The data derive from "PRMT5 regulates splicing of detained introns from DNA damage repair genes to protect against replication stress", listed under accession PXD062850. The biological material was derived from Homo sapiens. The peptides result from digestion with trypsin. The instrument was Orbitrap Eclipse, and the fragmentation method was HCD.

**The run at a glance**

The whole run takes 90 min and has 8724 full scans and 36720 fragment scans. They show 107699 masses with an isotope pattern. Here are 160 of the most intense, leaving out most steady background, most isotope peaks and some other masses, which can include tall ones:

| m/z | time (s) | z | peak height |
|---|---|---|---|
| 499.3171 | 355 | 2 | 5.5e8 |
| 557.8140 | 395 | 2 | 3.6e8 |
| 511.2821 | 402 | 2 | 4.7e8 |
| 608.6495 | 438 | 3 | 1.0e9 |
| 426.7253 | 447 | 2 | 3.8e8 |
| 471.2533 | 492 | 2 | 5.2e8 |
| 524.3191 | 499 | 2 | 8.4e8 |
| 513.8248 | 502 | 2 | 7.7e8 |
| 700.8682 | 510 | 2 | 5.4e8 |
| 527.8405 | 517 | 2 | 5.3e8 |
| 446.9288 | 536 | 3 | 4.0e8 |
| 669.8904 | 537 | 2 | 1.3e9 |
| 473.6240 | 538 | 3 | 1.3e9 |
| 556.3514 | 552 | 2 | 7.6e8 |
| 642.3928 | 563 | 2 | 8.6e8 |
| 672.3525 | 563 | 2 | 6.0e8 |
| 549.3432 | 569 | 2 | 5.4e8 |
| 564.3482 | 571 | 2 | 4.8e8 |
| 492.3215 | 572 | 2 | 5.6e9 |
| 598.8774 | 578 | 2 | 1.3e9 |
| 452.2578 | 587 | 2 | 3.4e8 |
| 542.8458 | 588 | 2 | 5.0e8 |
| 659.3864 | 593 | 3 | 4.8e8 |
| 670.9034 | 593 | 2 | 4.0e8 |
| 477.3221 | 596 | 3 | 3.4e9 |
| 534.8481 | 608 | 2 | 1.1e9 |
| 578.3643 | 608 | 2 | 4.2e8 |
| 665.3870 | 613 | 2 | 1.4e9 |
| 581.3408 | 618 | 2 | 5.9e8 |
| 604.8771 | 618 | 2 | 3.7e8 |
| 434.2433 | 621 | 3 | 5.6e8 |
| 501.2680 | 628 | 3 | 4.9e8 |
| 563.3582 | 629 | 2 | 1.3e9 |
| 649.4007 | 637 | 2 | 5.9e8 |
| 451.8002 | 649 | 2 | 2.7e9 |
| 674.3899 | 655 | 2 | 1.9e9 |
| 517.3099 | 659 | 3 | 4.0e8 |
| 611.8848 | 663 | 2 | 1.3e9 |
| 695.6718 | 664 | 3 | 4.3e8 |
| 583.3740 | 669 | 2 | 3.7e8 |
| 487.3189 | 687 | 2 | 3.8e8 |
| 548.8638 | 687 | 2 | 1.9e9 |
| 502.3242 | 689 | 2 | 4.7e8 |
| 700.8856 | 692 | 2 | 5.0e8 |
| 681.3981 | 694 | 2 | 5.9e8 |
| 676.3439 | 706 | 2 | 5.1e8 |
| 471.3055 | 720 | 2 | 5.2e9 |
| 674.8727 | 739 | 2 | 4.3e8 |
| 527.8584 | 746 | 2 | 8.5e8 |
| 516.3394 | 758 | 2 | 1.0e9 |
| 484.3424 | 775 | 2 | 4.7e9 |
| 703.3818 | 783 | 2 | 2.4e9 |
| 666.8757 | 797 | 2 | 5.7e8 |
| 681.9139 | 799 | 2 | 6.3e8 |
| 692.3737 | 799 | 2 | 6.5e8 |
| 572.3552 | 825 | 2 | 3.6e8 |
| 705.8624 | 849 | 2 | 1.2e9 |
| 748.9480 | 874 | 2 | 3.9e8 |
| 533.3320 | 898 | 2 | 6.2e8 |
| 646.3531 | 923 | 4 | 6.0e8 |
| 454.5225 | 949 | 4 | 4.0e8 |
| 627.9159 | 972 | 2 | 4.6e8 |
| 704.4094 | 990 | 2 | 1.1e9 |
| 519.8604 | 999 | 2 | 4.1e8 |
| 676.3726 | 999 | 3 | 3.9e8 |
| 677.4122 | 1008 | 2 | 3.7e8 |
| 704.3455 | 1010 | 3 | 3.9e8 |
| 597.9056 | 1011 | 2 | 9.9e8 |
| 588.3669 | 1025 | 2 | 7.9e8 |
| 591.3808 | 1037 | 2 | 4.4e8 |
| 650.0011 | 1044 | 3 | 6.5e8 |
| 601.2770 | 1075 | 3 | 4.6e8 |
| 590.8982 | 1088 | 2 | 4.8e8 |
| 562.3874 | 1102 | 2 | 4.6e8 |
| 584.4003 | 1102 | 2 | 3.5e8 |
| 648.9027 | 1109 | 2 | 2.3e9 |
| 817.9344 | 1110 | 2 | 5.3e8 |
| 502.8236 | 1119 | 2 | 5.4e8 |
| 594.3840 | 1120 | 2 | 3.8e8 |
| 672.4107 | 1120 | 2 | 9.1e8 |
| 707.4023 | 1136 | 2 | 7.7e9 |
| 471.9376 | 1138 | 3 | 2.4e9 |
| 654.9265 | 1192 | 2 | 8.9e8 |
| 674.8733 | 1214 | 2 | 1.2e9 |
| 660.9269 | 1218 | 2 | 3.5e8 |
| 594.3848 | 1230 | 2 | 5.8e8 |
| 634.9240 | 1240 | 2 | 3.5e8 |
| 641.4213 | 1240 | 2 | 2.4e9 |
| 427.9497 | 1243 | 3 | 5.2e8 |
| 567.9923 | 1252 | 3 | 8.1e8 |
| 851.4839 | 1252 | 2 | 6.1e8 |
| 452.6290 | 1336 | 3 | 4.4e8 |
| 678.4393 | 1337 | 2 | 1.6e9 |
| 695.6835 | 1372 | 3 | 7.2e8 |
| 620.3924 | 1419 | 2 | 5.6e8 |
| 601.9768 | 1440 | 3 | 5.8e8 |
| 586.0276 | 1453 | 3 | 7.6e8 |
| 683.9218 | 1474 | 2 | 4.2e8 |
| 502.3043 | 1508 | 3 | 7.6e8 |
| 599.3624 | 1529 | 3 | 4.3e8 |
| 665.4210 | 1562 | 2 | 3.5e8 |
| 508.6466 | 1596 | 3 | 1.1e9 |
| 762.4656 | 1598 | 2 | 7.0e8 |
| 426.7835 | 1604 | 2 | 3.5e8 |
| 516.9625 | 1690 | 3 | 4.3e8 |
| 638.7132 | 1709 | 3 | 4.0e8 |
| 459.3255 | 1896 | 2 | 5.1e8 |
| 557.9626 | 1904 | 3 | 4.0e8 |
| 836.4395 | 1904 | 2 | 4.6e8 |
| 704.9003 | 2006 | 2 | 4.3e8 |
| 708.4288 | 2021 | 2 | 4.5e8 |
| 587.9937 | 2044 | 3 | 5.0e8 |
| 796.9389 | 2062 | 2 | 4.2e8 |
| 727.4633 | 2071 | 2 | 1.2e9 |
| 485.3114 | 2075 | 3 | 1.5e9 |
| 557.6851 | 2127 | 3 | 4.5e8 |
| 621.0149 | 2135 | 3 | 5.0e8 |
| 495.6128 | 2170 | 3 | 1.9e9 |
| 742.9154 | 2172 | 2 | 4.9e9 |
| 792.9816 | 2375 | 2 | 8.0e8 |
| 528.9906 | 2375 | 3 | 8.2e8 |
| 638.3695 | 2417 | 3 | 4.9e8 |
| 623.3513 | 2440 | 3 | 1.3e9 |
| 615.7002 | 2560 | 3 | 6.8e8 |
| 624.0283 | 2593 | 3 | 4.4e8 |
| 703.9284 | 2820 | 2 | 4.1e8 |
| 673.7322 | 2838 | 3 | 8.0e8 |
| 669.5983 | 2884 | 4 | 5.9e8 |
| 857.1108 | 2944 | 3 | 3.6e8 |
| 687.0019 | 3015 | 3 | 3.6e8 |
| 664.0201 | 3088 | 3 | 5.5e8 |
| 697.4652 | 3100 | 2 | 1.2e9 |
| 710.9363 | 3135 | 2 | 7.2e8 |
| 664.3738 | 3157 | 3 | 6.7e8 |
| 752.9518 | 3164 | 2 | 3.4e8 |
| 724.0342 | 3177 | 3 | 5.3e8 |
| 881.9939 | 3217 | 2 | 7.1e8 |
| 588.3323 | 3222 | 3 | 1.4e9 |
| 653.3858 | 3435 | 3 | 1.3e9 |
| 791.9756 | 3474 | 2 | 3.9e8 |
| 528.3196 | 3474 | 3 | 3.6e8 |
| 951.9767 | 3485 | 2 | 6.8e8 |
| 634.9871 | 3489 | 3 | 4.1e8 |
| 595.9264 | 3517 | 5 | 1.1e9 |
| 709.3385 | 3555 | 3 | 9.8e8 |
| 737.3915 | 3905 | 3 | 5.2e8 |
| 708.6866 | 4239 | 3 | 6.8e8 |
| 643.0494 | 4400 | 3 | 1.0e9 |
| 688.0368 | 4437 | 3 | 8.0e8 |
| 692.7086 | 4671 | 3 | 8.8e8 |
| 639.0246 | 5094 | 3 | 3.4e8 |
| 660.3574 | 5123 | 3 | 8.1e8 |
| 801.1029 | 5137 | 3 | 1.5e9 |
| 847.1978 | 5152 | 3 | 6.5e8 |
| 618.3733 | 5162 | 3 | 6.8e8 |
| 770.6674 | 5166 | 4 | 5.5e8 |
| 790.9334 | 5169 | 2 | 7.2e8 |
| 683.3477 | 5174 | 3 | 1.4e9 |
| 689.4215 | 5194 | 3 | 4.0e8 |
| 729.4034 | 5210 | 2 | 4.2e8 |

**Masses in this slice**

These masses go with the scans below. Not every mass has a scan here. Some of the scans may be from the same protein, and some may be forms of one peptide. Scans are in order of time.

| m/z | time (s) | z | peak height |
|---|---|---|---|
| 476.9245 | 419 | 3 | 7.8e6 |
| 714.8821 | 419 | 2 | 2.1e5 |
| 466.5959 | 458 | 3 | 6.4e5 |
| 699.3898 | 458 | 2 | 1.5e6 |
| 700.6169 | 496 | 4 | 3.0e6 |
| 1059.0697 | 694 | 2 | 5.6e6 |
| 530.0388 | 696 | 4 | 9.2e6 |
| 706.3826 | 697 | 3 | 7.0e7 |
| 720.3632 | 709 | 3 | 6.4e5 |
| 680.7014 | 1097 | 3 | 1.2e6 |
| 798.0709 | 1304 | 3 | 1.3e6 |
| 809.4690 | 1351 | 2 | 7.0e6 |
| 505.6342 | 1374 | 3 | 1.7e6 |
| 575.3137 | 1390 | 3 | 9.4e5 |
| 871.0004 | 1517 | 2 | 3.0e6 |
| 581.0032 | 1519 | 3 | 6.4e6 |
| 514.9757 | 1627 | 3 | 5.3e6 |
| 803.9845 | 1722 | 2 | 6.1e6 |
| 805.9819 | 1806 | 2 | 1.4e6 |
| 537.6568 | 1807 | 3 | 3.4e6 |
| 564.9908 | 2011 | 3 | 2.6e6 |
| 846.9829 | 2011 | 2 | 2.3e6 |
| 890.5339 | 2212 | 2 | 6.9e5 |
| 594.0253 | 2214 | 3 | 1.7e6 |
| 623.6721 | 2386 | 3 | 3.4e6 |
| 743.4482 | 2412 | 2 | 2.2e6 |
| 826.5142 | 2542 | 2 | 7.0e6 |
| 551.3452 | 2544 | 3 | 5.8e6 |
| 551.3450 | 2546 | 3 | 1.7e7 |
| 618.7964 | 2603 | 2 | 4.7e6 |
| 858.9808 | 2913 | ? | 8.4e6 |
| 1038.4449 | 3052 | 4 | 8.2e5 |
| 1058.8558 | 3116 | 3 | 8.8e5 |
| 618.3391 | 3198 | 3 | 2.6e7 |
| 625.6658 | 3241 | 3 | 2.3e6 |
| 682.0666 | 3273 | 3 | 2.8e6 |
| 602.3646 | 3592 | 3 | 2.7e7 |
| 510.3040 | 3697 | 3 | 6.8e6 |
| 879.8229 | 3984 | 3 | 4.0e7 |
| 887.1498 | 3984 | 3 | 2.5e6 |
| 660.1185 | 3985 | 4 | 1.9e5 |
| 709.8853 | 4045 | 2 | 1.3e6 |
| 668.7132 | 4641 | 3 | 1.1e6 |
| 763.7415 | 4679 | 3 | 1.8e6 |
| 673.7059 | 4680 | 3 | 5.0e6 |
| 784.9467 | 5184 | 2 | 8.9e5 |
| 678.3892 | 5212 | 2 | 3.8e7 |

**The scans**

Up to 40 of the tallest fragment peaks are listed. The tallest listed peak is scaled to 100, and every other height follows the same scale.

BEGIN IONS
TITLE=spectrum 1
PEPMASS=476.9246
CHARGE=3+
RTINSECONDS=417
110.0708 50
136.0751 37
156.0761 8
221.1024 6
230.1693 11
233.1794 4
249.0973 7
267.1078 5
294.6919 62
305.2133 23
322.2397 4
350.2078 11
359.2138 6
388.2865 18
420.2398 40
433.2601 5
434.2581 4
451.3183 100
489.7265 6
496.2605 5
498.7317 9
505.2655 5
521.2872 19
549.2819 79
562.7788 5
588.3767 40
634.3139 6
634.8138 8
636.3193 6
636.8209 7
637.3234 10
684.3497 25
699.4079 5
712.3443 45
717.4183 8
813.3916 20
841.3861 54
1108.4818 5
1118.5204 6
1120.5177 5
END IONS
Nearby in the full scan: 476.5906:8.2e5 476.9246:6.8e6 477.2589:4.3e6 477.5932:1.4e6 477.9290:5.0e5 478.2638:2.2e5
Interpreted peaks: 451.3183 y1; 505.2655 y6 2+; 420.2398 b1; 549.2819 b2; 496.2605 y6-H2O 2+; 521.2872 a2; 305.2133 cleaved tag
Peptide candidates:
- (tmtpro)-DEEGGWK(tmtpro)	good, 90%

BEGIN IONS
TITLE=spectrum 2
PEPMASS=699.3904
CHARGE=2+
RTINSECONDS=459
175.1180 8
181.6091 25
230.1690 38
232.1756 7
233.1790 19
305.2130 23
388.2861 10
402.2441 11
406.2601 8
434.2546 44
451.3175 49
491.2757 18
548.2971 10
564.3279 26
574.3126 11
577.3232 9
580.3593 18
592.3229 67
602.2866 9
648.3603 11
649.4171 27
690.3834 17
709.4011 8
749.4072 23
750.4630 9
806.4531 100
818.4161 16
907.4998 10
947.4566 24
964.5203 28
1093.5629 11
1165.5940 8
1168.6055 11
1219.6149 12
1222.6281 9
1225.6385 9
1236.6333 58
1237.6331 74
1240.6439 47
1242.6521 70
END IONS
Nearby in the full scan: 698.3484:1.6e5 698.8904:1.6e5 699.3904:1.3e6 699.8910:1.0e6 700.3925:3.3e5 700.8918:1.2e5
Interpreted peaks: 451.3175 y1; 580.3593 y2; 709.4011 y3; 806.4531 y4; 907.4998 y5; 964.5203 y6; 434.2546 b1; 491.2757 b2; 592.3229 b3; 818.4161 b5; 947.4566 b6; 574.3126 b3-H2O; 406.2601 a1; 564.3279 a3; 690.3834 precursor-H2O 2+; 305.2130 cleaved tag
Peptide candidates:
- (tmtpro)-EGTPEEK(tmtpro)	firm, 99%

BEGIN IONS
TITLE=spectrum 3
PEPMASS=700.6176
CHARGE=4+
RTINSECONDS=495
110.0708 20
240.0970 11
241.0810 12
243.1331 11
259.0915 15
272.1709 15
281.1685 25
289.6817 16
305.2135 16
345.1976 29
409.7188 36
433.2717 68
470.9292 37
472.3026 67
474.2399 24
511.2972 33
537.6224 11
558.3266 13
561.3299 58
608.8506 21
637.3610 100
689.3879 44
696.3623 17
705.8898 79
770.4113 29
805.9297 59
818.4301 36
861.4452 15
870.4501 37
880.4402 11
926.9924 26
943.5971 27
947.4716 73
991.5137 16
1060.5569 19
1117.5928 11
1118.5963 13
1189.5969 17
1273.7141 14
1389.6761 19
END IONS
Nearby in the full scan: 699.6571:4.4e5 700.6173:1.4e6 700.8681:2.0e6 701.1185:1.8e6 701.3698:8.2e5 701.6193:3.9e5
Interpreted peaks: 272.1709 y2; 511.2972 y5; 943.5971 y6; 472.3026 y6 2+; 558.3266 y8 2+; 608.8506 y9 2+; 1273.7141 y10; 637.3610 y10 2+; 705.8898 y11 2+; 470.9292 y11 3+; 770.4113 y12 2+; 805.9297 y13 2+; 537.6224 y13 3+; 870.4501 y14 2+; 926.9924 y15 2+; 991.5137 y16 2+; 433.2717 b1; 561.3299 b2; 689.3879 b3; 818.4301 b4; 947.4716 b5; 1060.5569 b6; 1189.5969 b7; 1389.6761 b9; 861.4452 y14-H2O 2+; 696.3623 precursor-NH3 4+; 241.0810 internal EE-H2O; 243.1331 internal EL; 259.0915 internal EE; 110.0708 imm H; 305.2135 cleaved tag
Peptide candidates:
- (tmtpro)-QQQEELEAEHGTGDK(tmtpro)PAAPR	firm, 99%

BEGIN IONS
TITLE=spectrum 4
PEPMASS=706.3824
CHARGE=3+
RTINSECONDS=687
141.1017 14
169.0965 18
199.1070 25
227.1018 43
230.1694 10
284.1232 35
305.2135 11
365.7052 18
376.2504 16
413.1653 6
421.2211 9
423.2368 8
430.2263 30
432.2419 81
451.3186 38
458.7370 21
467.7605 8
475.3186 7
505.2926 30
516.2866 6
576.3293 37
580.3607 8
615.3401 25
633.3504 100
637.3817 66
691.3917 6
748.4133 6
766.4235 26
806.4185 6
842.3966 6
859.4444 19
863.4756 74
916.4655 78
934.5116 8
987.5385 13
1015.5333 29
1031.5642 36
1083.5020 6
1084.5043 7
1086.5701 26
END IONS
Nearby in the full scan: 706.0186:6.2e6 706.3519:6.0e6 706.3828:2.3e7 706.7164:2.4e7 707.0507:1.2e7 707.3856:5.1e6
Interpreted peaks: 451.3186 y1; 580.3607 y2; 637.3817 y3; 766.4235 y4; 863.4756 y5; 432.2419 y5 2+; 934.5116 y6; 467.7605 y6 2+; 1031.5642 y7; 516.2866 y7 2+; 376.2504 b1; 505.2926 b2; 576.3293 b3; 633.3504 b4; 859.4444 b6; 916.4655 b7; 1015.5333 b8; 1086.5701 b9; 748.4133 y4-H2O; 423.2368 y5-H2O 2+; 615.3401 b4-H2O; 987.5385 a8; 141.1017 internal AP-CO; 169.0965 internal AP; 199.1070 internal PE-CO; 227.1018 internal PE; 284.1232 internal GPE; 413.1653 internal PEGE; 305.2135 cleaved tag
Peptide candidates:
- (tmtpro)-AEAGPEGVAPAPEGEK(tmtpro)	firm, 99%

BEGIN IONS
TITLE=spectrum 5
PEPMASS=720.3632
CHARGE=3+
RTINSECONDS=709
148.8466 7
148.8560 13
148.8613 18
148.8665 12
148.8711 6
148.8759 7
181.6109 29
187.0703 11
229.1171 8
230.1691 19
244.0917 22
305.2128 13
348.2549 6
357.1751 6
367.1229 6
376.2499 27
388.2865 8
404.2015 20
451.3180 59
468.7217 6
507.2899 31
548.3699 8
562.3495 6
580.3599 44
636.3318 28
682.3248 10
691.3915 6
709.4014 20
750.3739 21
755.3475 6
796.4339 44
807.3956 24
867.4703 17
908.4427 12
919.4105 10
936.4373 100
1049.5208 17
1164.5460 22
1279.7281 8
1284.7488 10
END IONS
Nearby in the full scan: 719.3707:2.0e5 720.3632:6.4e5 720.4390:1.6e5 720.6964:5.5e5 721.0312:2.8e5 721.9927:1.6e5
Interpreted peaks: 451.3180 y1; 580.3599 y2; 709.4014 y3; 796.4339 y4; 867.4703 y5; 376.2499 b1; 507.2899 b2; 636.3318 b3; 750.3739 b4; 807.3956 b5; 936.4373 b6; 1049.5208 b7; 1164.5460 b8; 562.3495 y2-H2O; 691.3915 y3-H2O; 919.4105 b6-NH3; 348.2549 a1; 908.4427 a6; 187.0703 internal GE; 229.1171 internal ID; 244.0917 internal EN; 357.1751 internal IDQ; 305.2128 cleaved tag
Peptide candidates:
- (tmtpro)-AMENGEIDQASEEK(tmtpro)	firm, 99%

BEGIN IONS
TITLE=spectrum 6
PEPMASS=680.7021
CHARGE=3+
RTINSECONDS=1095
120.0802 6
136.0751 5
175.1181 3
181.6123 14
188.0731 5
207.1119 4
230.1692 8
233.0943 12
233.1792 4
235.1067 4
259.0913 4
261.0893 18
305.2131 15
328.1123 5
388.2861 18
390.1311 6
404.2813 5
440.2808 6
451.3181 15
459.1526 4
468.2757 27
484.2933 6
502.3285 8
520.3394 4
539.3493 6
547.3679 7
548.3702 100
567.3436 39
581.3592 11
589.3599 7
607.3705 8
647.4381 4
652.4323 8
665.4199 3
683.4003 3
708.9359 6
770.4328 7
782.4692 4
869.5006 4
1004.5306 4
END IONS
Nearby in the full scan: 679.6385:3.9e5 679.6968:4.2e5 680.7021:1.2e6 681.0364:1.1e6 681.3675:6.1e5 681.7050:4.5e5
Interpreted peaks: 451.3181 y1; 548.3702 y2; 647.4381 y3; 665.4199 y6 2+; 708.9359 y7 2+; 782.4692 y8 2+; 261.0893 b2; 390.1311 b3; 459.1526 b4-H2O; 233.0943 a2; 207.1119 internal SF-CO; 235.1067 internal SF; 259.0913 internal EE; 502.3285 internal SK(tmtpro)-H2O; 520.3394 internal SK(tmtpro); 589.3599 internal SSK(tmtpro)-H2O; 607.3705 internal SSK(tmtpro); 683.4003 internal SK(tmtpro)Y; 770.4328 internal SSK(tmtpro)Y; 120.0802 imm F; 136.0751 imm Y; 305.2131 cleaved tag
Peptide candidates:
- MEESFSSK(tmtpro)YVPK(tmtpro)	firm, 99%

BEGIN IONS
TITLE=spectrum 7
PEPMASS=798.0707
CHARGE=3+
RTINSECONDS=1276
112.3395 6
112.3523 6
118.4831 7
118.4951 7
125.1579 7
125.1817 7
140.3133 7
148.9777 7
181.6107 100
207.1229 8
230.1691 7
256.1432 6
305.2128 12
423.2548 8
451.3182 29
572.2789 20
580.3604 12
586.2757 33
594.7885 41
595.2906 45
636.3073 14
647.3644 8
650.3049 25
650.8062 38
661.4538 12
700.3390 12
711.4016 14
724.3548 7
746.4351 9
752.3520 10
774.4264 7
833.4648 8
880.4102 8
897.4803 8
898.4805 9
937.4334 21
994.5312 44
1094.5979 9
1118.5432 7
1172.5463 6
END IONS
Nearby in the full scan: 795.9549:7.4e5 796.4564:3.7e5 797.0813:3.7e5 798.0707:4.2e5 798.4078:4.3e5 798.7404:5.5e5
Interpreted peaks: 451.3182 y1; 580.3604 y2; 711.4016 y3; 897.4803 y4; 994.5312 y5; 752.3520 b4; 880.4102 b5; 937.4334 b6; 586.2757 b8 2+; 650.3049 b9 2+; 724.3548 a4; 305.2128 cleaved tag; 650.8062 b9 2+ isotope
Peptide candidates:
- (tmtpro)-GTC(cam)EQGPHQVPWMEK(tmtpro)	firm, 99%

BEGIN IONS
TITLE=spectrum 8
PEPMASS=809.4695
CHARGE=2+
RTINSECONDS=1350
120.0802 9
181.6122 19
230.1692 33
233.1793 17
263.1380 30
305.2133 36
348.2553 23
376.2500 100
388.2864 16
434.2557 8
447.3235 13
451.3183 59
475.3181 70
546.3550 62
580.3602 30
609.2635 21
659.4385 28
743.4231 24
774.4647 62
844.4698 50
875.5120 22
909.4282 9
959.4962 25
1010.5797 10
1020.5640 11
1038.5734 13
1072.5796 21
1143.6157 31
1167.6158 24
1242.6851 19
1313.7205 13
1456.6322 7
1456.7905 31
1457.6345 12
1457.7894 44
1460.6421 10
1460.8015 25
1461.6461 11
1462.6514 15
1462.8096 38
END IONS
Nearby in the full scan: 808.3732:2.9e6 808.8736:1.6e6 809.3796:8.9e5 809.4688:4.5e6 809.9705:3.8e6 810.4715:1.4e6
Interpreted peaks: 451.3183 y1; 580.3602 y2; 743.4231 y3; 844.4698 y4; 959.4962 y5; 1072.5796 y6; 1143.6157 y7; 1242.6851 y8; 376.2500 b1; 475.3181 b2; 546.3550 b3; 659.4385 b4; 774.4647 b5; 875.5120 b6; 1038.5734 b7; 1167.6158 b8; 1020.5640 b7-H2O; 348.2553 a1; 447.3235 a2; 1010.5797 a7; 305.2133 cleaved tag
Peptide candidates:
- (tmtpro)-AVALDTYEK(tmtpro)	firm, 99%

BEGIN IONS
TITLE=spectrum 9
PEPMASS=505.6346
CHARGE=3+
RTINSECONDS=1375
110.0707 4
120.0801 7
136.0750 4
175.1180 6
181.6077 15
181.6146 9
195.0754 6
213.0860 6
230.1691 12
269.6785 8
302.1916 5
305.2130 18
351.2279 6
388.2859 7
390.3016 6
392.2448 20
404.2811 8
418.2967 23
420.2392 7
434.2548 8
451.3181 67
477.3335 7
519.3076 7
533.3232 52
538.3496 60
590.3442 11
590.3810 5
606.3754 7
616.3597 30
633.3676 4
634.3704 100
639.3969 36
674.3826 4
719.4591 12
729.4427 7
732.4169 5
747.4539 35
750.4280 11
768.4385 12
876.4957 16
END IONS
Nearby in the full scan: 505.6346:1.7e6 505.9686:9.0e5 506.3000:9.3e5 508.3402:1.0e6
Interpreted peaks: 451.3181 y1; 538.3496 y2; 269.6785 y2 2+; 639.3969 y3; 768.4385 y4; 418.2967 b1; 533.3232 b2; 634.3704 b3; 747.4539 b4; 876.4957 b5; 750.4280 y4-H2O; 616.3597 b3-H2O; 729.4427 b4-H2O; 390.3016 a1; 606.3754 a3; 719.4591 a4; 305.2130 cleaved tag
Peptide candidates:
- (tmtpro)-LDTLETSK(tmtpro)	firm, 99%

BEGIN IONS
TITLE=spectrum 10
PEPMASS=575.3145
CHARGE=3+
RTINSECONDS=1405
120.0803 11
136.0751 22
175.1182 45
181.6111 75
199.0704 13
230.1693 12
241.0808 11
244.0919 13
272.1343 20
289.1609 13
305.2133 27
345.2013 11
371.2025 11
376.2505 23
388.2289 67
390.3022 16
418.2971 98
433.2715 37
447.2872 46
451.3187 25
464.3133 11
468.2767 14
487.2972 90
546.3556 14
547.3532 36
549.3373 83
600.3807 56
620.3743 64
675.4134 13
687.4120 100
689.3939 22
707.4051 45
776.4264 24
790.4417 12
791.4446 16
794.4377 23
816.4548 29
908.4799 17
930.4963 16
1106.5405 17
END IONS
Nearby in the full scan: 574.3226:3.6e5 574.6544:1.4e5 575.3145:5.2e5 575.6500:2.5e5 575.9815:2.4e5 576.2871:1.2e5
Interpreted peaks: 175.1182 y1; 289.1609 y2; 388.2289 y3; 487.2972 y4; 600.3807 y5; 687.4120 y6; 816.4548 y7; 930.4963 y8; 418.2971 b1; 549.3373 b2; 620.3743 b3; 707.4051 b4; 794.4377 b5; 908.4799 b6; 272.1343 y2-NH3; 371.2025 y3-NH3; 689.3939 b4-H2O; 776.4264 b5-H2O; 1106.5405 b8-H2O; 390.3022 a1; 244.0919 internal NE; 305.2133 cleaved tag
Peptide candidates:
- (tmtpro)-IMASSNESLVVNR	firm, 99%

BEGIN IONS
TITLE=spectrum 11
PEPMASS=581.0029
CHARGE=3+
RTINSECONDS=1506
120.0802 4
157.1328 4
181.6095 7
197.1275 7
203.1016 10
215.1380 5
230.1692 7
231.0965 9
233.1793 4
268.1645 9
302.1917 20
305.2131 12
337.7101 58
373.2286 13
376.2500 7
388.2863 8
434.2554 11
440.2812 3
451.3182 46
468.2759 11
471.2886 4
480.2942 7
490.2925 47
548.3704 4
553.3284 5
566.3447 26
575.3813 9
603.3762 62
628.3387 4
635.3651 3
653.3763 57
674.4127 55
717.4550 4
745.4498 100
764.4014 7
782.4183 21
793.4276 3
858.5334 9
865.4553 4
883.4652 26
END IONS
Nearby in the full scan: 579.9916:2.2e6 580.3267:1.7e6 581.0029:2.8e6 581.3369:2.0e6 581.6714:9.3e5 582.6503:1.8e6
Interpreted peaks: 451.3182 y1; 566.3447 y2; 653.3763 y3; 782.4183 y4; 883.4652 y5; 376.2500 b1; 490.2925 b2; 603.3762 b3; 674.4127 b4; 745.4498 b5; 858.5334 b6; 635.3651 y3-H2O; 764.4014 y4-H2O; 865.4553 y5-H2O; 575.3813 a3; 717.4550 a5; 197.1275 internal IT-H2O; 203.1016 internal TE-CO; 215.1380 internal IT; 231.0965 internal TE; 305.2131 cleaved tag
Peptide candidates:
- (tmtpro)-ANIAAITESDK(tmtpro)	firm, 99%

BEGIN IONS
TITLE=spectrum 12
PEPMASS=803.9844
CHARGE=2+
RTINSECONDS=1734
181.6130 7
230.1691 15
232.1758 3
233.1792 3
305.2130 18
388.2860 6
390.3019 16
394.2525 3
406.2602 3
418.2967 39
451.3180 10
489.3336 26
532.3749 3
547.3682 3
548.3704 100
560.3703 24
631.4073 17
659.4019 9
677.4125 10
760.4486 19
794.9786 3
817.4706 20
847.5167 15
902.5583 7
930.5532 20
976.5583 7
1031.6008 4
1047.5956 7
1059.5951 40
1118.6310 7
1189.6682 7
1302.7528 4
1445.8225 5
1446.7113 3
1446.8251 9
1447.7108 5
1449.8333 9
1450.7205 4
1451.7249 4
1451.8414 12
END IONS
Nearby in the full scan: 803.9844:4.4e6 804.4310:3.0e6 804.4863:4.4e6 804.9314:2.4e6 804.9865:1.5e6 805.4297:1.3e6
Interpreted peaks: 451.3180 y1; 548.3704 y2; 677.4125 y3; 847.5167 y5; 976.5583 y6; 1047.5956 y7; 1118.6310 y8; 1189.6682 y9; 418.2967 b1; 489.3336 b2; 560.3703 b3; 631.4073 b4; 760.4486 b5; 817.4706 b6; 930.5532 b7; 1059.5951 b8; 659.4019 y3-H2O; 390.3019 a1; 532.3749 a3; 902.5583 a7; 1031.6008 a8; 794.9786 precursor-H2O 2+; 305.2130 cleaved tag
Peptide candidates:
- (tmtpro)-LAAAEGLEPK(tmtpro)	firm, 99%

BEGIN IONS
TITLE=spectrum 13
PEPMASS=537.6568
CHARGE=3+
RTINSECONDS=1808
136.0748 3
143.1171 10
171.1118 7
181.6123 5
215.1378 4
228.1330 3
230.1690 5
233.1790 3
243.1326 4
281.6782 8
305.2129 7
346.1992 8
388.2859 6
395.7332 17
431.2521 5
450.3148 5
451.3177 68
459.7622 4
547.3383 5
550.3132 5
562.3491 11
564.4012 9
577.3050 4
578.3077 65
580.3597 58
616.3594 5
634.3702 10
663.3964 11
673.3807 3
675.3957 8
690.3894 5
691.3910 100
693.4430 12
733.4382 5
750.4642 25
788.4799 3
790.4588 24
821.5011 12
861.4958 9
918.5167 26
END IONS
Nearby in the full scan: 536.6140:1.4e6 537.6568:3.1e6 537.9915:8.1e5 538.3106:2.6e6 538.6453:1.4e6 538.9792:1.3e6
Interpreted peaks: 451.3177 y1; 580.3597 y2; 693.4430 y3; 750.4642 y4; 821.5011 y5; 578.3077 b3; 691.3910 b4; 790.4588 b5; 861.4958 b6; 918.5167 b7; 562.3491 y2-H2O; 281.6782 y2-H2O 2+; 733.4382 y4-NH3; 616.3594 y9-H2O 2+; 431.2521 b2-H2O; 673.3807 b4-H2O; 550.3132 a3; 663.3964 a4; 143.1171 internal VA-CO; 171.1118 internal VA; 215.1378 internal EI-CO; 228.1330 internal VAG; 243.1326 internal EI; 305.2129 cleaved tag
Peptide candidates:
- (tmtpro)-GSEIVAGLEK(tmtpro)	firm, 99%

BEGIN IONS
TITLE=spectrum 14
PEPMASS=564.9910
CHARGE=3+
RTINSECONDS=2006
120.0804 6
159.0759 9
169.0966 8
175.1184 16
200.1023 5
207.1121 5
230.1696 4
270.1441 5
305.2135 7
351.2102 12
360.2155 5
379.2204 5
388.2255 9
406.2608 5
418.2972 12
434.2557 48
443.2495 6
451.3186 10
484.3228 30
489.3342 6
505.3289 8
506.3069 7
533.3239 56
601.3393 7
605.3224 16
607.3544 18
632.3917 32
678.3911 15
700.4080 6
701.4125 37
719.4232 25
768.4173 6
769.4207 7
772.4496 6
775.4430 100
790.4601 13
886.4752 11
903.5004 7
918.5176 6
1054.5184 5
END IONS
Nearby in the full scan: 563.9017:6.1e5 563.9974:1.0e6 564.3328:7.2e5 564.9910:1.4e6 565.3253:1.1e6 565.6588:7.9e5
Interpreted peaks: 175.1184 y1; 506.3069 y4; 607.3544 y5; 678.3911 y6; 775.4430 y7; 388.2255 y7 2+; 903.5004 y8; 434.2557 b1; 533.3239 b2; 632.3917 b3; 719.4232 b4; 790.4601 b5; 918.5176 b6; 379.2204 y7-H2O 2+; 886.4752 y8-NH3; 443.2495 y8-H2O 2+; 701.4125 b4-H2O; 772.4496 b5-H2O; 406.2608 a1; 505.3289 a2; 159.0759 internal SA; 169.0966 internal PA; 200.1023 internal AQ; 270.1441 internal PAT; 120.0804 imm F; 305.2135 cleaved tag
Peptide candidates:
- (tmtpro)-EVVSAQPATFLAR	firm, 99%

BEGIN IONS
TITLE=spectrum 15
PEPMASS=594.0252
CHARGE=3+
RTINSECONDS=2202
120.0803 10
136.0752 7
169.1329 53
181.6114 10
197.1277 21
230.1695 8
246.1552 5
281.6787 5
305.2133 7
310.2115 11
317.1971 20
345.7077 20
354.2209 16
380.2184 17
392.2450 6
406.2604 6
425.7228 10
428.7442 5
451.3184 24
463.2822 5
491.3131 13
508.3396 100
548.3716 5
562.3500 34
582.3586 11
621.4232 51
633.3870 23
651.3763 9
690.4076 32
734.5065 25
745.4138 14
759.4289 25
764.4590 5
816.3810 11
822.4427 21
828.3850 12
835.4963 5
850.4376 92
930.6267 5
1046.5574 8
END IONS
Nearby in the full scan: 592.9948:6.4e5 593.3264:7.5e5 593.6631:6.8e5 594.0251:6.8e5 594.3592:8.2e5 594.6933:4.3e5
Interpreted peaks: 451.3184 y1; 508.3396 y2; 621.4232 y3; 734.5065 y4; 930.6267 y6; 392.2450 b1; 491.3131 b2; 562.3500 b3; 633.3870 b4; 690.4076 b5; 850.4376 b6; 1046.5574 b8; 822.4427 a6; 169.1329 internal PV-CO; 197.1277 internal PV; 310.2115 internal PVL; 305.2133 cleaved tag
Peptide candidates:
- (tmtpro)-SVAAGC(cam)PVLLGK(tmtpro)	firm, 99%

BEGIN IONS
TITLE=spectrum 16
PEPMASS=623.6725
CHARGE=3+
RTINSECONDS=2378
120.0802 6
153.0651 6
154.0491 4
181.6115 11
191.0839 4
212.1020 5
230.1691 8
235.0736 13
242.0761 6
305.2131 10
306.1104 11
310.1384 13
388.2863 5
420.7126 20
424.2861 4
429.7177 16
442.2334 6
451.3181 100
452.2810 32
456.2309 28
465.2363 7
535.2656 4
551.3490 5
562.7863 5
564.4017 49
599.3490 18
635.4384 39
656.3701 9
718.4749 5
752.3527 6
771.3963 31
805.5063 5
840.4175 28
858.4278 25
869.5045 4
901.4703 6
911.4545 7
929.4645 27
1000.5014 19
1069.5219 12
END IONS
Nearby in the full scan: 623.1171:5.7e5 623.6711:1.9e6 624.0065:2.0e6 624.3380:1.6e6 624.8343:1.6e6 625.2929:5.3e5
Interpreted peaks: 451.3181 y1; 564.4017 y2; 635.4384 y3; 869.5045 y5; 452.2810 b1; 599.3490 b2; 656.3701 b3; 771.3963 b4; 858.4278 b5; 929.4645 b6; 1000.5014 b7; 718.4749 y4-CH4SO; 805.5063 y5-CH4SO; 840.4175 b5-H2O; 911.4545 b6-H2O; 1069.5219 b8-H2O; 424.2861 a1; 901.4703 a6; 235.0736 internal SM(ox); 306.1104 internal ASM(ox); 120.0802 imm F; 305.2131 cleaved tag
Peptide candidates:
- (tmtpro)-FFGDSAASM(ox)AIK(tmtpro)	firm, 99%

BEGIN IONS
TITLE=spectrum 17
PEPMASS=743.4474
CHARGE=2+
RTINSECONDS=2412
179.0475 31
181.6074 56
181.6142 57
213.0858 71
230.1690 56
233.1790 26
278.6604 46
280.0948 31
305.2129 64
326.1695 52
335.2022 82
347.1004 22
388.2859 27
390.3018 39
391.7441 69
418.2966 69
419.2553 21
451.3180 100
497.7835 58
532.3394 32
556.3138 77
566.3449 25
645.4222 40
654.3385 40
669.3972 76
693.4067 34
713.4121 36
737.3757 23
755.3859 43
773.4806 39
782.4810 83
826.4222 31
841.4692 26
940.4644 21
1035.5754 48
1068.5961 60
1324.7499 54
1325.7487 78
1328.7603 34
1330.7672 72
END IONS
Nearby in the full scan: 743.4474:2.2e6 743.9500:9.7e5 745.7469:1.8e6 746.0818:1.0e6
Interpreted peaks: 451.3180 y1; 566.3449 y2; 713.4121 y3; 841.4692 y4; 1068.5961 y7; 418.2966 b1; 532.3394 b3; 645.4222 b4; 773.4806 b5; 1035.5754 b7; 390.3018 a1; 305.2129 cleaved tag
Peptide candidates:
- (tmtpro)-LGGLQFDK(tmtpro)	firm, 99%

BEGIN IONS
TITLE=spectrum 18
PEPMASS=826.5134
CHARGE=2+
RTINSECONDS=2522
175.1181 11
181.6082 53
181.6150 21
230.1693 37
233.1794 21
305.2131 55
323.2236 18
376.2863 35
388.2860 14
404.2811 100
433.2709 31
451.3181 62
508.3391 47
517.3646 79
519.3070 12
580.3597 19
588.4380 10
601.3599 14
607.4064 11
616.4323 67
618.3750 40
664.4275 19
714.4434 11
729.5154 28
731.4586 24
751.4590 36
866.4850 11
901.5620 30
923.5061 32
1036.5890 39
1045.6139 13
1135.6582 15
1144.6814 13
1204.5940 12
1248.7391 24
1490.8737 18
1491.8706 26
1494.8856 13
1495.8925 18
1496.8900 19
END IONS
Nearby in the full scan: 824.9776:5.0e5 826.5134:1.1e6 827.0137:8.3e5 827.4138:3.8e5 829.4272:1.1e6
Interpreted peaks: 451.3181 y1; 508.3391 y2; 607.4064 y3; 664.4275 y4; 751.4590 y5; 866.4850 y6; 923.5061 y7; 1036.5890 y8; 1135.6582 y9; 1248.7391 y10; 404.2811 b1; 517.3646 b2; 616.4323 b3; 729.5154 b4; 901.5620 b6; 1045.6139 b8; 1144.6814 b9; 376.2863 a1; 588.4380 a3; 305.2131 cleaved tag
Peptide candidates:
- (tmtpro)-VLVLGDSGVGK(tmtpro)	firm, 99%

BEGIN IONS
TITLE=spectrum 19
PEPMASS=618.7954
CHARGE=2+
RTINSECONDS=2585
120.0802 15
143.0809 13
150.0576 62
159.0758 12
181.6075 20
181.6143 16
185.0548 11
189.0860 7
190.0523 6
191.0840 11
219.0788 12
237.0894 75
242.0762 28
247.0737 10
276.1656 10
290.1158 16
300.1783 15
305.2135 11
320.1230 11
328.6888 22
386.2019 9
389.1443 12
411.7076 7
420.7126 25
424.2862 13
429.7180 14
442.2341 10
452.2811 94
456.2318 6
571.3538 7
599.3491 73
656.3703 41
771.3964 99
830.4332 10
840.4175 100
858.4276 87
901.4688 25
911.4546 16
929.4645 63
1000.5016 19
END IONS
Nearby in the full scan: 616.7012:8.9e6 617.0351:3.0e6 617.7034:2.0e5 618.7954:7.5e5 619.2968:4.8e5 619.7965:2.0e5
Compared with scan 16, the neutral mass is about 632.42 Da lighter. Shared peaks include scan 16's b1, b2, b3, b4, b5, b6 and b7. Shifted by that mass: scan 16's y5 to 237.0894 (y2 here).
Interpreted peaks: 150.0576 y1; 237.0894 y2; 452.2811 b1; 599.3491 b2; 656.3703 b3; 771.3964 b4; 858.4276 b5; 929.4645 b6; 1000.5016 b7; 219.0788 y2-H2O; 290.1158 y3-H2O; 840.4175 b5-H2O; 911.4546 b6-H2O; 424.2862 a1; 571.3538 a2; 830.4332 a5; 901.4688 a6; 143.0809 internal AA; 159.0758 internal SA; 320.1230 internal FGD; 120.0802 imm F; 305.2135 cleaved tag
Peptide candidates:
- (tmtpro)-FFGDSAASM	firm, 99%

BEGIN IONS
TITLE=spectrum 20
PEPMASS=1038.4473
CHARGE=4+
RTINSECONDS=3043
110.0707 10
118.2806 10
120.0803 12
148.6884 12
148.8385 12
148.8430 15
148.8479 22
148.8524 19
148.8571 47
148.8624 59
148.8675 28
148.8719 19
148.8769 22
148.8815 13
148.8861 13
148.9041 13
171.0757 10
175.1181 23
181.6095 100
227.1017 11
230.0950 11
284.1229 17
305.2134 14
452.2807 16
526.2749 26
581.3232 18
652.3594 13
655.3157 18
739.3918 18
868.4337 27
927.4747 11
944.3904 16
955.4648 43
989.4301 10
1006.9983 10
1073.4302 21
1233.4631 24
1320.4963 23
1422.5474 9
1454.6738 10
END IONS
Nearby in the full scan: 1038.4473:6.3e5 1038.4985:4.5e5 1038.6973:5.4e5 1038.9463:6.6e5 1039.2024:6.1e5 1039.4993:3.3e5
Interpreted peaks: 175.1181 y1; 526.2749 y4; 655.3157 y5; 944.3904 y7; 1073.4302 y8; 1233.4631 y9; 1320.4963 y10; 452.2807 b1; 581.3232 b2; 652.3594 b3; 739.3918 b4; 868.4337 b5; 955.4648 b6; 1454.6738 b10; 989.4301 b14 2+; 927.4747 a6; 284.1229 internal PEG; 110.0707 imm H; 120.0803 imm F; 305.2134 cleaved tag
Peptide candidates:
- (tmtpro)-FEASESPC(cam)LEC(cam)PEHTLPSPEGATSC(cam)EC(cam)EEGFFR	good, 90%

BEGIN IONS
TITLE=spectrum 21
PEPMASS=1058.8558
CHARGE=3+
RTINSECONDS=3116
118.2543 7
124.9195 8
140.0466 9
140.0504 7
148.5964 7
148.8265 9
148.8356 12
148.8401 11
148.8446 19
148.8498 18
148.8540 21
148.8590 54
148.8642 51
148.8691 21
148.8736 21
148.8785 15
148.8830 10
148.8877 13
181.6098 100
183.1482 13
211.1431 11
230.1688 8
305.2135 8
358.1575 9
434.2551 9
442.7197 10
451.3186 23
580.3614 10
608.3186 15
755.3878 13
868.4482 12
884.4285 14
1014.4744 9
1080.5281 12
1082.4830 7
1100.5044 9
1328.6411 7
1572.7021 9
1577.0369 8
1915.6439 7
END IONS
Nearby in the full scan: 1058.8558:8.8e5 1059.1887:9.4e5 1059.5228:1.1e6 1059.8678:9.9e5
Interpreted peaks: 451.3186 y1; 580.3614 y2; 868.4482 y4; 1080.5281 y6; 434.2551 b1; 608.3186 b3; 755.3878 b4; 884.4285 b5; 1100.5044 b7; 1082.4830 b7-H2O; 305.2135 cleaved tag
Peptide candidates:
- (tmtpro)-ESSFEESNIEDPLIVTPDC(cam)QEK(tmtpro)	good, 90%

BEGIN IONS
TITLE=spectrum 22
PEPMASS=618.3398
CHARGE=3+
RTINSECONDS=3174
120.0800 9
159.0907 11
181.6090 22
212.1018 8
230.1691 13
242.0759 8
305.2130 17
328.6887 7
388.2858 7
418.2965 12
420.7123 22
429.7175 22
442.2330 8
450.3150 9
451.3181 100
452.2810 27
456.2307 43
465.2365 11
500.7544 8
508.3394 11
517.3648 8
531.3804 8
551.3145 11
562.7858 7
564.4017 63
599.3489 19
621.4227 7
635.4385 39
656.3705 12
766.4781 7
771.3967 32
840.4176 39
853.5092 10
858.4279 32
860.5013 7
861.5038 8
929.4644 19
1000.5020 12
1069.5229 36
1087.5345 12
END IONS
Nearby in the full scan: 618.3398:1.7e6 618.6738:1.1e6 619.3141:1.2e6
Relative to scan 16, the neutral mass is about 16.00 Da lighter. Shared peaks include that scan's b3, b4, b5, b6, b7, y1, y2 and y3. Moved by the same mass: scan 16's y5 to 853.5092.
Interpreted peaks: 451.3181 y1; 564.4017 y2; 635.4385 y3; 766.4781 y4; 853.5092 y5; 452.2810 b1; 599.3489 b2; 656.3705 b3; 771.3967 b4; 858.4279 b5; 929.4644 b6; 1000.5020 b7; 1087.5345 b8; 840.4176 b5-H2O; 1069.5229 b8-H2O; 120.0800 imm F; 305.2130 cleaved tag
Peptide candidates:
- (tmtpro)-FFGDSAASMAIK(tmtpro)	firm, 99%

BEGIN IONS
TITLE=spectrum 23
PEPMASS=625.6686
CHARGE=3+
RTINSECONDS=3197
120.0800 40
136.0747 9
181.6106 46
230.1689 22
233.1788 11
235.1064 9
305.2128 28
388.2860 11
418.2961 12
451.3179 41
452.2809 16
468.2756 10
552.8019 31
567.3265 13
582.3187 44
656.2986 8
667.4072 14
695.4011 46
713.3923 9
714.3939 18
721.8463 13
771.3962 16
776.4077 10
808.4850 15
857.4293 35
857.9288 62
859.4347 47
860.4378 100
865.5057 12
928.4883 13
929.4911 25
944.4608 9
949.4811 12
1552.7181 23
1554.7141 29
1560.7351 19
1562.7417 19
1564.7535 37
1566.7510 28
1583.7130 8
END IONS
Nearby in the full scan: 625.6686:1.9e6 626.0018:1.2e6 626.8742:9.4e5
Interpreted peaks: no ion series assigned
Peptide candidates: no reliable match

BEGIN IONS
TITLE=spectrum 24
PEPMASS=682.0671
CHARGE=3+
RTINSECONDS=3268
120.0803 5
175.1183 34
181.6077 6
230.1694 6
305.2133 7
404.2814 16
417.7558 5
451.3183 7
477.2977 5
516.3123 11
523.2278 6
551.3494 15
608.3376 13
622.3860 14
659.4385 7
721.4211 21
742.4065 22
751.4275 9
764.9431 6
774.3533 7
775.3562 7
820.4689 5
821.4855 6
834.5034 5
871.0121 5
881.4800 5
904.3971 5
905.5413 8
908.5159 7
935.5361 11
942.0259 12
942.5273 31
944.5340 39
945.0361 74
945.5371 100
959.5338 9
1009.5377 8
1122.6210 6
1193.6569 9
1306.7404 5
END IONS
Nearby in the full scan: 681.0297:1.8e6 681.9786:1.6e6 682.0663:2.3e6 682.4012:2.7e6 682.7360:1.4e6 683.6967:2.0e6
Interpreted peaks: 175.1183 y1; 516.3123 y4; 742.4065 y6; 477.2977 b2; 608.3376 b3; 721.4211 b4; 834.5034 b5; 905.5413 b6; 764.9431 b11 2+; 821.4855 b12 2+; 871.0121 b13 2+; 935.5361 b14 2+; 881.4800 y7-NH3; 1009.5377 y8-NH3; 1122.6210 y9-NH3; 1193.6569 y10-NH3; 1306.7404 y11-NH3; 305.2133 cleaved tag
Peptide candidates:
- (tmtpro)-TAMLLALQRPELVER	firm, 99%

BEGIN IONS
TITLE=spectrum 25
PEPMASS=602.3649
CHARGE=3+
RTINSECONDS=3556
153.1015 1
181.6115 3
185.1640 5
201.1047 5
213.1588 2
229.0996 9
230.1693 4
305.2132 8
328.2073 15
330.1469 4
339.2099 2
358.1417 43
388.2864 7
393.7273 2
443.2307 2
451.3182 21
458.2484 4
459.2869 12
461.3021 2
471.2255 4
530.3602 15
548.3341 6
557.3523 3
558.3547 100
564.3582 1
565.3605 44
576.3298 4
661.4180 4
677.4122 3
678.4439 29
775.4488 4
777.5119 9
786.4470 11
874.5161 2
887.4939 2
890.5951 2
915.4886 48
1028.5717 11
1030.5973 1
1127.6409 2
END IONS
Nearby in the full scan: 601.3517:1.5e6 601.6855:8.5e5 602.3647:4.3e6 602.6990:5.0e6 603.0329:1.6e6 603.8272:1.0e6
Interpreted peaks: 451.3182 y1; 565.3605 y2; 678.4439 y3; 777.5119 y4; 890.5951 y5; 459.2869 b2; 558.3547 b3; 786.4470 b5; 915.4886 b6; 1028.5717 b7; 1127.6409 b8; 548.3341 y2-NH3; 661.4180 y3-NH3; 530.3602 a3; 887.4939 a6; 185.1640 internal IV-CO; 201.1047 internal PM-CO; 213.1588 internal IV; 229.0996 internal PM; 358.1417 internal PME; 471.2255 internal PMEI; 305.2132 cleaved tag
Peptide candidates:
- (tmtpro)-PGVPMEIVLNK(tmtpro)	firm, 99%

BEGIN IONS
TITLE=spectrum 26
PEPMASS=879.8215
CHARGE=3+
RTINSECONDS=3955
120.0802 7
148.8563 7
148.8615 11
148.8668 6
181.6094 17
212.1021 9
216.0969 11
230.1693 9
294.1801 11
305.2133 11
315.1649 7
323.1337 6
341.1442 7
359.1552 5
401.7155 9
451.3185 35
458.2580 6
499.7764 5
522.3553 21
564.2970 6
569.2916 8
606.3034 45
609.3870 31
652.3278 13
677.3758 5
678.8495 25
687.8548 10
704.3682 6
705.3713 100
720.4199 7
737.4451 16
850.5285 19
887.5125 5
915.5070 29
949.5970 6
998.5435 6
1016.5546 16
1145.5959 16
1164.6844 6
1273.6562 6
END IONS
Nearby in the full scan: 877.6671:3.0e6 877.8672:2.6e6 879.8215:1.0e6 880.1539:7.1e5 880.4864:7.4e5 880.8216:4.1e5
Interpreted peaks: 451.3185 y1; 522.3553 y2; 609.3870 y3; 737.4451 y4; 850.5285 y5; 949.5970 y6; 1164.6844 y8; 606.3034 b3; 705.3713 b4; 915.5070 b6; 1016.5546 b7; 1145.5959 b8; 1273.6562 b9; 720.4199 y4-NH3; 998.5435 b7-H2O; 677.3758 a4; 887.5125 a6; 216.0969 internal SQ; 315.1649 internal VSQ; 341.1442 internal TEQ-H2O; 359.1552 internal TEQ; 569.2916 internal PLTEQ; 305.2133 cleaved tag
Peptide candidates:
- (tmtpro)-GEDVPLTEQTVSQVLQSAK(tmtpro)	firm, 99%

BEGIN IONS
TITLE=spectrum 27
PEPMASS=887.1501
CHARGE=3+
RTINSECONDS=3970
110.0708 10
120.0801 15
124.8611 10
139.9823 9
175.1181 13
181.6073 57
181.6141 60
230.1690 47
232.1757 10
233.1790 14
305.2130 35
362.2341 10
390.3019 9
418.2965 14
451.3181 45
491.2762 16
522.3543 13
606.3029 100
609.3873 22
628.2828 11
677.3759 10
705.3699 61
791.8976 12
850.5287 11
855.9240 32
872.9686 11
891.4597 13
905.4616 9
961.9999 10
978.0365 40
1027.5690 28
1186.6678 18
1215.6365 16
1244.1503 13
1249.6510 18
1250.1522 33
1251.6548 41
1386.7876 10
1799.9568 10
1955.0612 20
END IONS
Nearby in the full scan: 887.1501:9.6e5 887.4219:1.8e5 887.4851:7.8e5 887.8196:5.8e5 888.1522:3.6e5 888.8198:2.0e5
Interpreted peaks: no ion series assigned
Peptide candidates: no peptide assigned

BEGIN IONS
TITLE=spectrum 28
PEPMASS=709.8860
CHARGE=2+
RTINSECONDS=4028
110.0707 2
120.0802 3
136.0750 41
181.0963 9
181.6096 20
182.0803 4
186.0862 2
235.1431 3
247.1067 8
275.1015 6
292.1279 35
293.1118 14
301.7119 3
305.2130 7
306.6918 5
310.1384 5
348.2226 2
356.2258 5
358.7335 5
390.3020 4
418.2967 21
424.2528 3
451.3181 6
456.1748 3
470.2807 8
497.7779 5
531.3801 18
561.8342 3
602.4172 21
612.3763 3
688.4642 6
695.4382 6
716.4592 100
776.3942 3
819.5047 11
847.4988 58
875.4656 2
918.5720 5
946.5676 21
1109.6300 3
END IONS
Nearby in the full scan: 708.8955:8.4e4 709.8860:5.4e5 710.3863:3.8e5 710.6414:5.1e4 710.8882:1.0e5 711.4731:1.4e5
Interpreted peaks: 182.0803 y1; 310.1384 y2; 418.2967 b1; 531.3801 b2; 602.4172 b3; 716.4592 b4; 847.4988 b5; 946.5676 b6; 1109.6300 b7; 292.1279 y2-H2O; 293.1118 y2-NH3; 456.1748 y3-NH3; 390.3020 a1; 688.4642 a4; 819.5047 a5; 918.5720 a6; 186.0862 internal AN; 136.0750 imm Y; 305.2130 cleaved tag
Peptide candidates:
- (tmtpro)-LLANMVYQY	firm, 99%

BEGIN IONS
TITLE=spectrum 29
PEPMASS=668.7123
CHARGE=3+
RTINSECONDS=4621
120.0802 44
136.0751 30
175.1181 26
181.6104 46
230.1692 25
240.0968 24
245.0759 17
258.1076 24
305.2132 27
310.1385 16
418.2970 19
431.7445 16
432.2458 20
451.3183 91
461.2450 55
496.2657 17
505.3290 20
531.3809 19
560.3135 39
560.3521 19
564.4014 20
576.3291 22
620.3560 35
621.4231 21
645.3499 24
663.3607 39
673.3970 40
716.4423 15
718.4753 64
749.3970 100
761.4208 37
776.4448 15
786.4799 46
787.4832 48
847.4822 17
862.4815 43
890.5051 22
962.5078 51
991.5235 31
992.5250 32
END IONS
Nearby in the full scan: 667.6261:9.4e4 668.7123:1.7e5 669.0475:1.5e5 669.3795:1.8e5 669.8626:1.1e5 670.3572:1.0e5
Interpreted peaks: 175.1181 y1; 461.2450 y5; 560.3135 y6; 673.3970 y7; 786.4799 y8; 505.3290 b2; 620.3560 b3; 749.3970 b4; 862.4815 b5; 991.5235 b6; 305.2132 cleaved tag; 992.5250 b6 isotope
Peptide candidates:
- (tmtpro)-SLDEIEQVILVGGATR	firm, 99%

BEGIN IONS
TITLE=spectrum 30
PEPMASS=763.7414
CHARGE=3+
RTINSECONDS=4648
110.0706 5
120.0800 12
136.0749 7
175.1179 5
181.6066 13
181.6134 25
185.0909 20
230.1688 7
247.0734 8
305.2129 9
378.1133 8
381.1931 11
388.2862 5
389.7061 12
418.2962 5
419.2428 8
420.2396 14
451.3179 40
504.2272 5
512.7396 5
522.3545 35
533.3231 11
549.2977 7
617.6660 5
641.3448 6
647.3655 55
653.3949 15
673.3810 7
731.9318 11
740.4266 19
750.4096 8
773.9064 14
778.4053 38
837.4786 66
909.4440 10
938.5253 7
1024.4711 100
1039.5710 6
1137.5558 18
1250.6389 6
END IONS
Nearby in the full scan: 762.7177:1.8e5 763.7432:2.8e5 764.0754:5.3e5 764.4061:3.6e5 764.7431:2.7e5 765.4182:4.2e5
Interpreted peaks: 451.3179 y1; 522.3545 y2; 653.3949 y3; 740.4266 y4; 837.4786 y5; 419.2428 y5 2+; 938.5253 y6; 1039.5710 y7; 420.2396 b1; 533.3231 b2; 647.3655 b3; 778.4053 b4; 909.4440 b5; 1024.4711 b6; 1137.5558 b7; 1250.6389 b8; 750.4096 a4; 185.0909 internal PS; 247.0734 internal MD; 378.1133 internal MMD; 305.2129 cleaved tag
Peptide candidates:
- (tmtpro)-DINMMDILTTPSMAK(tmtpro)	firm, 99%

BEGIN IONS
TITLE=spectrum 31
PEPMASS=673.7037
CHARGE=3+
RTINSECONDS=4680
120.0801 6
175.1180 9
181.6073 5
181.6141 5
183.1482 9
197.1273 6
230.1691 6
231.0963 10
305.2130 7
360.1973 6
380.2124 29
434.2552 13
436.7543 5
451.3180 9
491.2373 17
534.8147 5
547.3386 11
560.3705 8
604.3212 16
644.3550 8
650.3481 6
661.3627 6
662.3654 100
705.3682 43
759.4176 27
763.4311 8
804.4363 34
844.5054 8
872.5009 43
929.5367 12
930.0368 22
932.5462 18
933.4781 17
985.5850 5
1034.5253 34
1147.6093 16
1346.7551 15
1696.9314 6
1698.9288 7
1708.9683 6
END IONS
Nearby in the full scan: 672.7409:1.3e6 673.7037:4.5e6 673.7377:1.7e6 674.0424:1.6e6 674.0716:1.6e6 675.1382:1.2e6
Interpreted peaks: 175.1180 y1; 360.1973 y3; 491.2373 y4; 604.3212 y5; 705.3682 y6; 804.4363 y7; 933.4781 y8; 1034.5253 y9; 1147.6093 y10; 434.2552 b1; 547.3386 b2; 662.3654 b3; 759.4176 b4; 872.5009 b5; 985.5850 b6; 644.3550 b3-H2O; 844.5054 a5; 231.0963 internal TE; 305.2130 cleaved tag
Peptide candidates:
- (tmtpro)-ELDPILTEVTLMNAR	good, 90%

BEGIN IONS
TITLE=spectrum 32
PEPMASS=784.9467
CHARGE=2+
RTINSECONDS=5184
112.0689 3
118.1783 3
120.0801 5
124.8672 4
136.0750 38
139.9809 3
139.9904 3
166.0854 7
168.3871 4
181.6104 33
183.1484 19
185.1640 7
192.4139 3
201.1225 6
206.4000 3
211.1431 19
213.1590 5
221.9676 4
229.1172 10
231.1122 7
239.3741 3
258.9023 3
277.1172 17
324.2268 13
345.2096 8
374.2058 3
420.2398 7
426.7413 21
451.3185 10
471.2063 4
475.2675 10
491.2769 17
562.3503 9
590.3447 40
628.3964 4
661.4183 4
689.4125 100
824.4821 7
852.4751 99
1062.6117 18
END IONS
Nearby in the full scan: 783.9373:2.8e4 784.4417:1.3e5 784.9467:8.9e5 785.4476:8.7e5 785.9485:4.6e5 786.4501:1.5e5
Interpreted peaks: 166.0854 y1; 420.2398 b1; 491.2769 b2; 590.3447 b3; 689.4125 b4; 852.4751 b5; 1062.6117 b7; 277.1172 y2-H2O; 562.3503 a3; 661.4183 a4; 824.4821 a5; 183.1484 internal PI-CO; 185.1640 internal LV-CO; 201.1225 internal VE-CO; 211.1431 internal PI; 213.1590 internal LV; 229.1172 internal VE; 324.2268 internal PIL; 374.2058 internal YPI; 120.0801 imm F; 136.0750 imm Y
Peptide candidates:
- (tmtpro)-DAVVYPILVEF	firm, 99%

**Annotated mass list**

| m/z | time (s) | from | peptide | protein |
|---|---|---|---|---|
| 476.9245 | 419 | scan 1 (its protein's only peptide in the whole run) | (tmtpro)-DEEGGWK(tmtpro) | GMNC (rests on one peptide) |
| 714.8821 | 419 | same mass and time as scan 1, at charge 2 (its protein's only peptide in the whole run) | (tmtpro)-DEEGGWK(tmtpro) | GMNC (rests on one peptide) |
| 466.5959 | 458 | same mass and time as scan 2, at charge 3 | (tmtpro)-EGTPEEK(tmtpro) | RABL3 |
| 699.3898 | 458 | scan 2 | (tmtpro)-EGTPEEK(tmtpro) | RABL3 |
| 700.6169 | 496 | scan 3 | (tmtpro)-QQQEELEAEHGTGDK(tmtpro)PAAPR | BYSL |
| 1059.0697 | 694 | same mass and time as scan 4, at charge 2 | (tmtpro)-AEAGPEGVAPAPEGEK(tmtpro) | HYOU1 |
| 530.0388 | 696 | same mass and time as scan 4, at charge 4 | (tmtpro)-AEAGPEGVAPAPEGEK(tmtpro) | HYOU1 |
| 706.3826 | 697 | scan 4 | (tmtpro)-AEAGPEGVAPAPEGEK(tmtpro) | HYOU1 |
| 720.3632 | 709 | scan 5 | (tmtpro)-AMENGEIDQASEEK(tmtpro) | OSBPL1A |
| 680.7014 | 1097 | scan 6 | MEESFSSK(tmtpro)YVPK(tmtpro) | TMPO |
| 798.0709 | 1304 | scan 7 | (tmtpro)-GTC(cam)EQGPHQVPWMEK(tmtpro) | GRN |
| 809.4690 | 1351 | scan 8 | (tmtpro)-AVALDTYEK(tmtpro) | COG4 |
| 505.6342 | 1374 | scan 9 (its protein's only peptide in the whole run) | (tmtpro)-LDTLETSK(tmtpro) | TRIM13 (rests on one peptide) |
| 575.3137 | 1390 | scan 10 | (tmtpro)-IMASSNESLVVNR | TMPO |
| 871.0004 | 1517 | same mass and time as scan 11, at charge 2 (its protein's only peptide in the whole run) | (tmtpro)-ANIAAITESDK(tmtpro) | BACE1 (rests on one peptide) |
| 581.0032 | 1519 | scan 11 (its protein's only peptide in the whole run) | (tmtpro)-ANIAAITESDK(tmtpro) | BACE1 (rests on one peptide) |
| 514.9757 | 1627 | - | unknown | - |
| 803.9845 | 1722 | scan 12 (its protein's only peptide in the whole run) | (tmtpro)-LAAAEGLEPK(tmtpro) | PPP1R2B (or a close relative) (rests on one peptide) |
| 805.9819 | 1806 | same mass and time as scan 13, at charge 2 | (tmtpro)-GSEIVAGLEK(tmtpro) | GRN |
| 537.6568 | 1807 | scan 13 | (tmtpro)-GSEIVAGLEK(tmtpro) | GRN |
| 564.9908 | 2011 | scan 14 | (tmtpro)-EVVSAQPATFLAR | GRN |
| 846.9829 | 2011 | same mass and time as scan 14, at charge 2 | (tmtpro)-EVVSAQPATFLAR | GRN |
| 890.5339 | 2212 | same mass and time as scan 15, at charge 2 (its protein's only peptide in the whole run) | (tmtpro)-SVAAGC(cam)PVLLGK(tmtpro) | AVEN (rests on one peptide) |
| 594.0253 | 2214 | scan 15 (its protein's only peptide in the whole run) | (tmtpro)-SVAAGC(cam)PVLLGK(tmtpro) | AVEN (rests on one peptide) |
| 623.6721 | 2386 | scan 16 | (tmtpro)-FFGDSAASM(ox)AIK(tmtpro) | HYOU1 |
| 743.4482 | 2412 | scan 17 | (tmtpro)-LGGLQFDK(tmtpro) | COG4 |
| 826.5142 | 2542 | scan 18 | (tmtpro)-VLVLGDSGVGK(tmtpro) | RABL3 |
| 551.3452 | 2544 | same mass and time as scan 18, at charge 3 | (tmtpro)-VLVLGDSGVGK(tmtpro) | RABL3 |
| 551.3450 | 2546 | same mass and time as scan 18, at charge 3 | (tmtpro)-VLVLGDSGVGK(tmtpro) | RABL3 |
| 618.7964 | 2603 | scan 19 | (tmtpro)-FFGDSAASM | HYOU1 |
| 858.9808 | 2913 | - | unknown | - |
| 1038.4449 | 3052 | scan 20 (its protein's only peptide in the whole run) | (tmtpro)-FEASESPC(cam)LEC(cam)PEHTLPSPEGATSC(cam)EC(cam)EEGFFR | EPHA2 (rests on one peptide) |
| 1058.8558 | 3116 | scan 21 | (tmtpro)-ESSFEESNIEDPLIVTPDC(cam)QEK(tmtpro) | MASTL |
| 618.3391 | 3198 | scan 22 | (tmtpro)-FFGDSAASMAIK(tmtpro) | HYOU1 |
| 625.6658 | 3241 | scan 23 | unknown | - |
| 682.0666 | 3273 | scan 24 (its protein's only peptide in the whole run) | (tmtpro)-TAMLLALQRPELVER | ABHD11 (rests on one peptide) |
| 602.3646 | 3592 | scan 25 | (tmtpro)-PGVPMEIVLNK(tmtpro) | HYOU1 |
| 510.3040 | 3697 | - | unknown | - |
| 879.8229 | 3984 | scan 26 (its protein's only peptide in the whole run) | (tmtpro)-GEDVPLTEQTVSQVLQSAK(tmtpro) | COPZ1 (rests on one peptide) |
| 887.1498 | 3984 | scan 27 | unknown | - |
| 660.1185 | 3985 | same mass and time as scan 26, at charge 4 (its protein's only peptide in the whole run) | (tmtpro)-GEDVPLTEQTVSQVLQSAK(tmtpro) | COPZ1 (rests on one peptide) |
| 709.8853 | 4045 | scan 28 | (tmtpro)-LLANMVYQY | PSMB5 |
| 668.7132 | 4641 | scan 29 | (tmtpro)-SLDEIEQVILVGGATR | HYOU1 |
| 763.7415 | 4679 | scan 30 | (tmtpro)-DINMMDILTTPSMAK(tmtpro) | MASTL |
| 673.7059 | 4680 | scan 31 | (tmtpro)-ELDPILTEVTLMNAR | COG4 |
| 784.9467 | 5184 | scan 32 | (tmtpro)-DAVVYPILVEF | HYOU1 |
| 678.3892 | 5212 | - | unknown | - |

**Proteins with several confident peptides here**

- Scans 2 and 18: 2 peptides of Rab-like protein 3 (RABL3, Q5HYI8). These scans cover residues 9-19 and 52-58 of its 236 residues.
- Scans 4, 16, 19, 22, 25, 29 and 32: 6 peptides of Hypoxia up-regulated protein 1 (HYOU1, Q9Y4L1). These scans cover residues 52-62, 80-91, 373-388, 439-449 and 670-685 of its 999 residues.
- Scans 6 and 10: 2 peptides of Lamina-associated polypeptide 2, isoforms beta/gamma (TMPO, P42167). These scans cover residues 285-297 and 382-393 of its 454 residues.
- Scans 7, 13 and 14: 3 peptides of Progranulin (GRN, P28799). These scans cover residues 333-347, 419-428 and 498-510 of its 593 residues.
- Scans 8, 17 and 31: 3 peptides of Conserved oligomeric Golgi complex subunit 4 (COG4, Q9H9E3). These scans cover residues 351-365, 435-443 and 699-706 of its 785 residues.
- Scans 21 and 30: 2 peptides of Serine/threonine-protein kinase greatwall (MASTL, Q96GX5). These scans cover residues 185-199 and 596-617 of its 879 residues.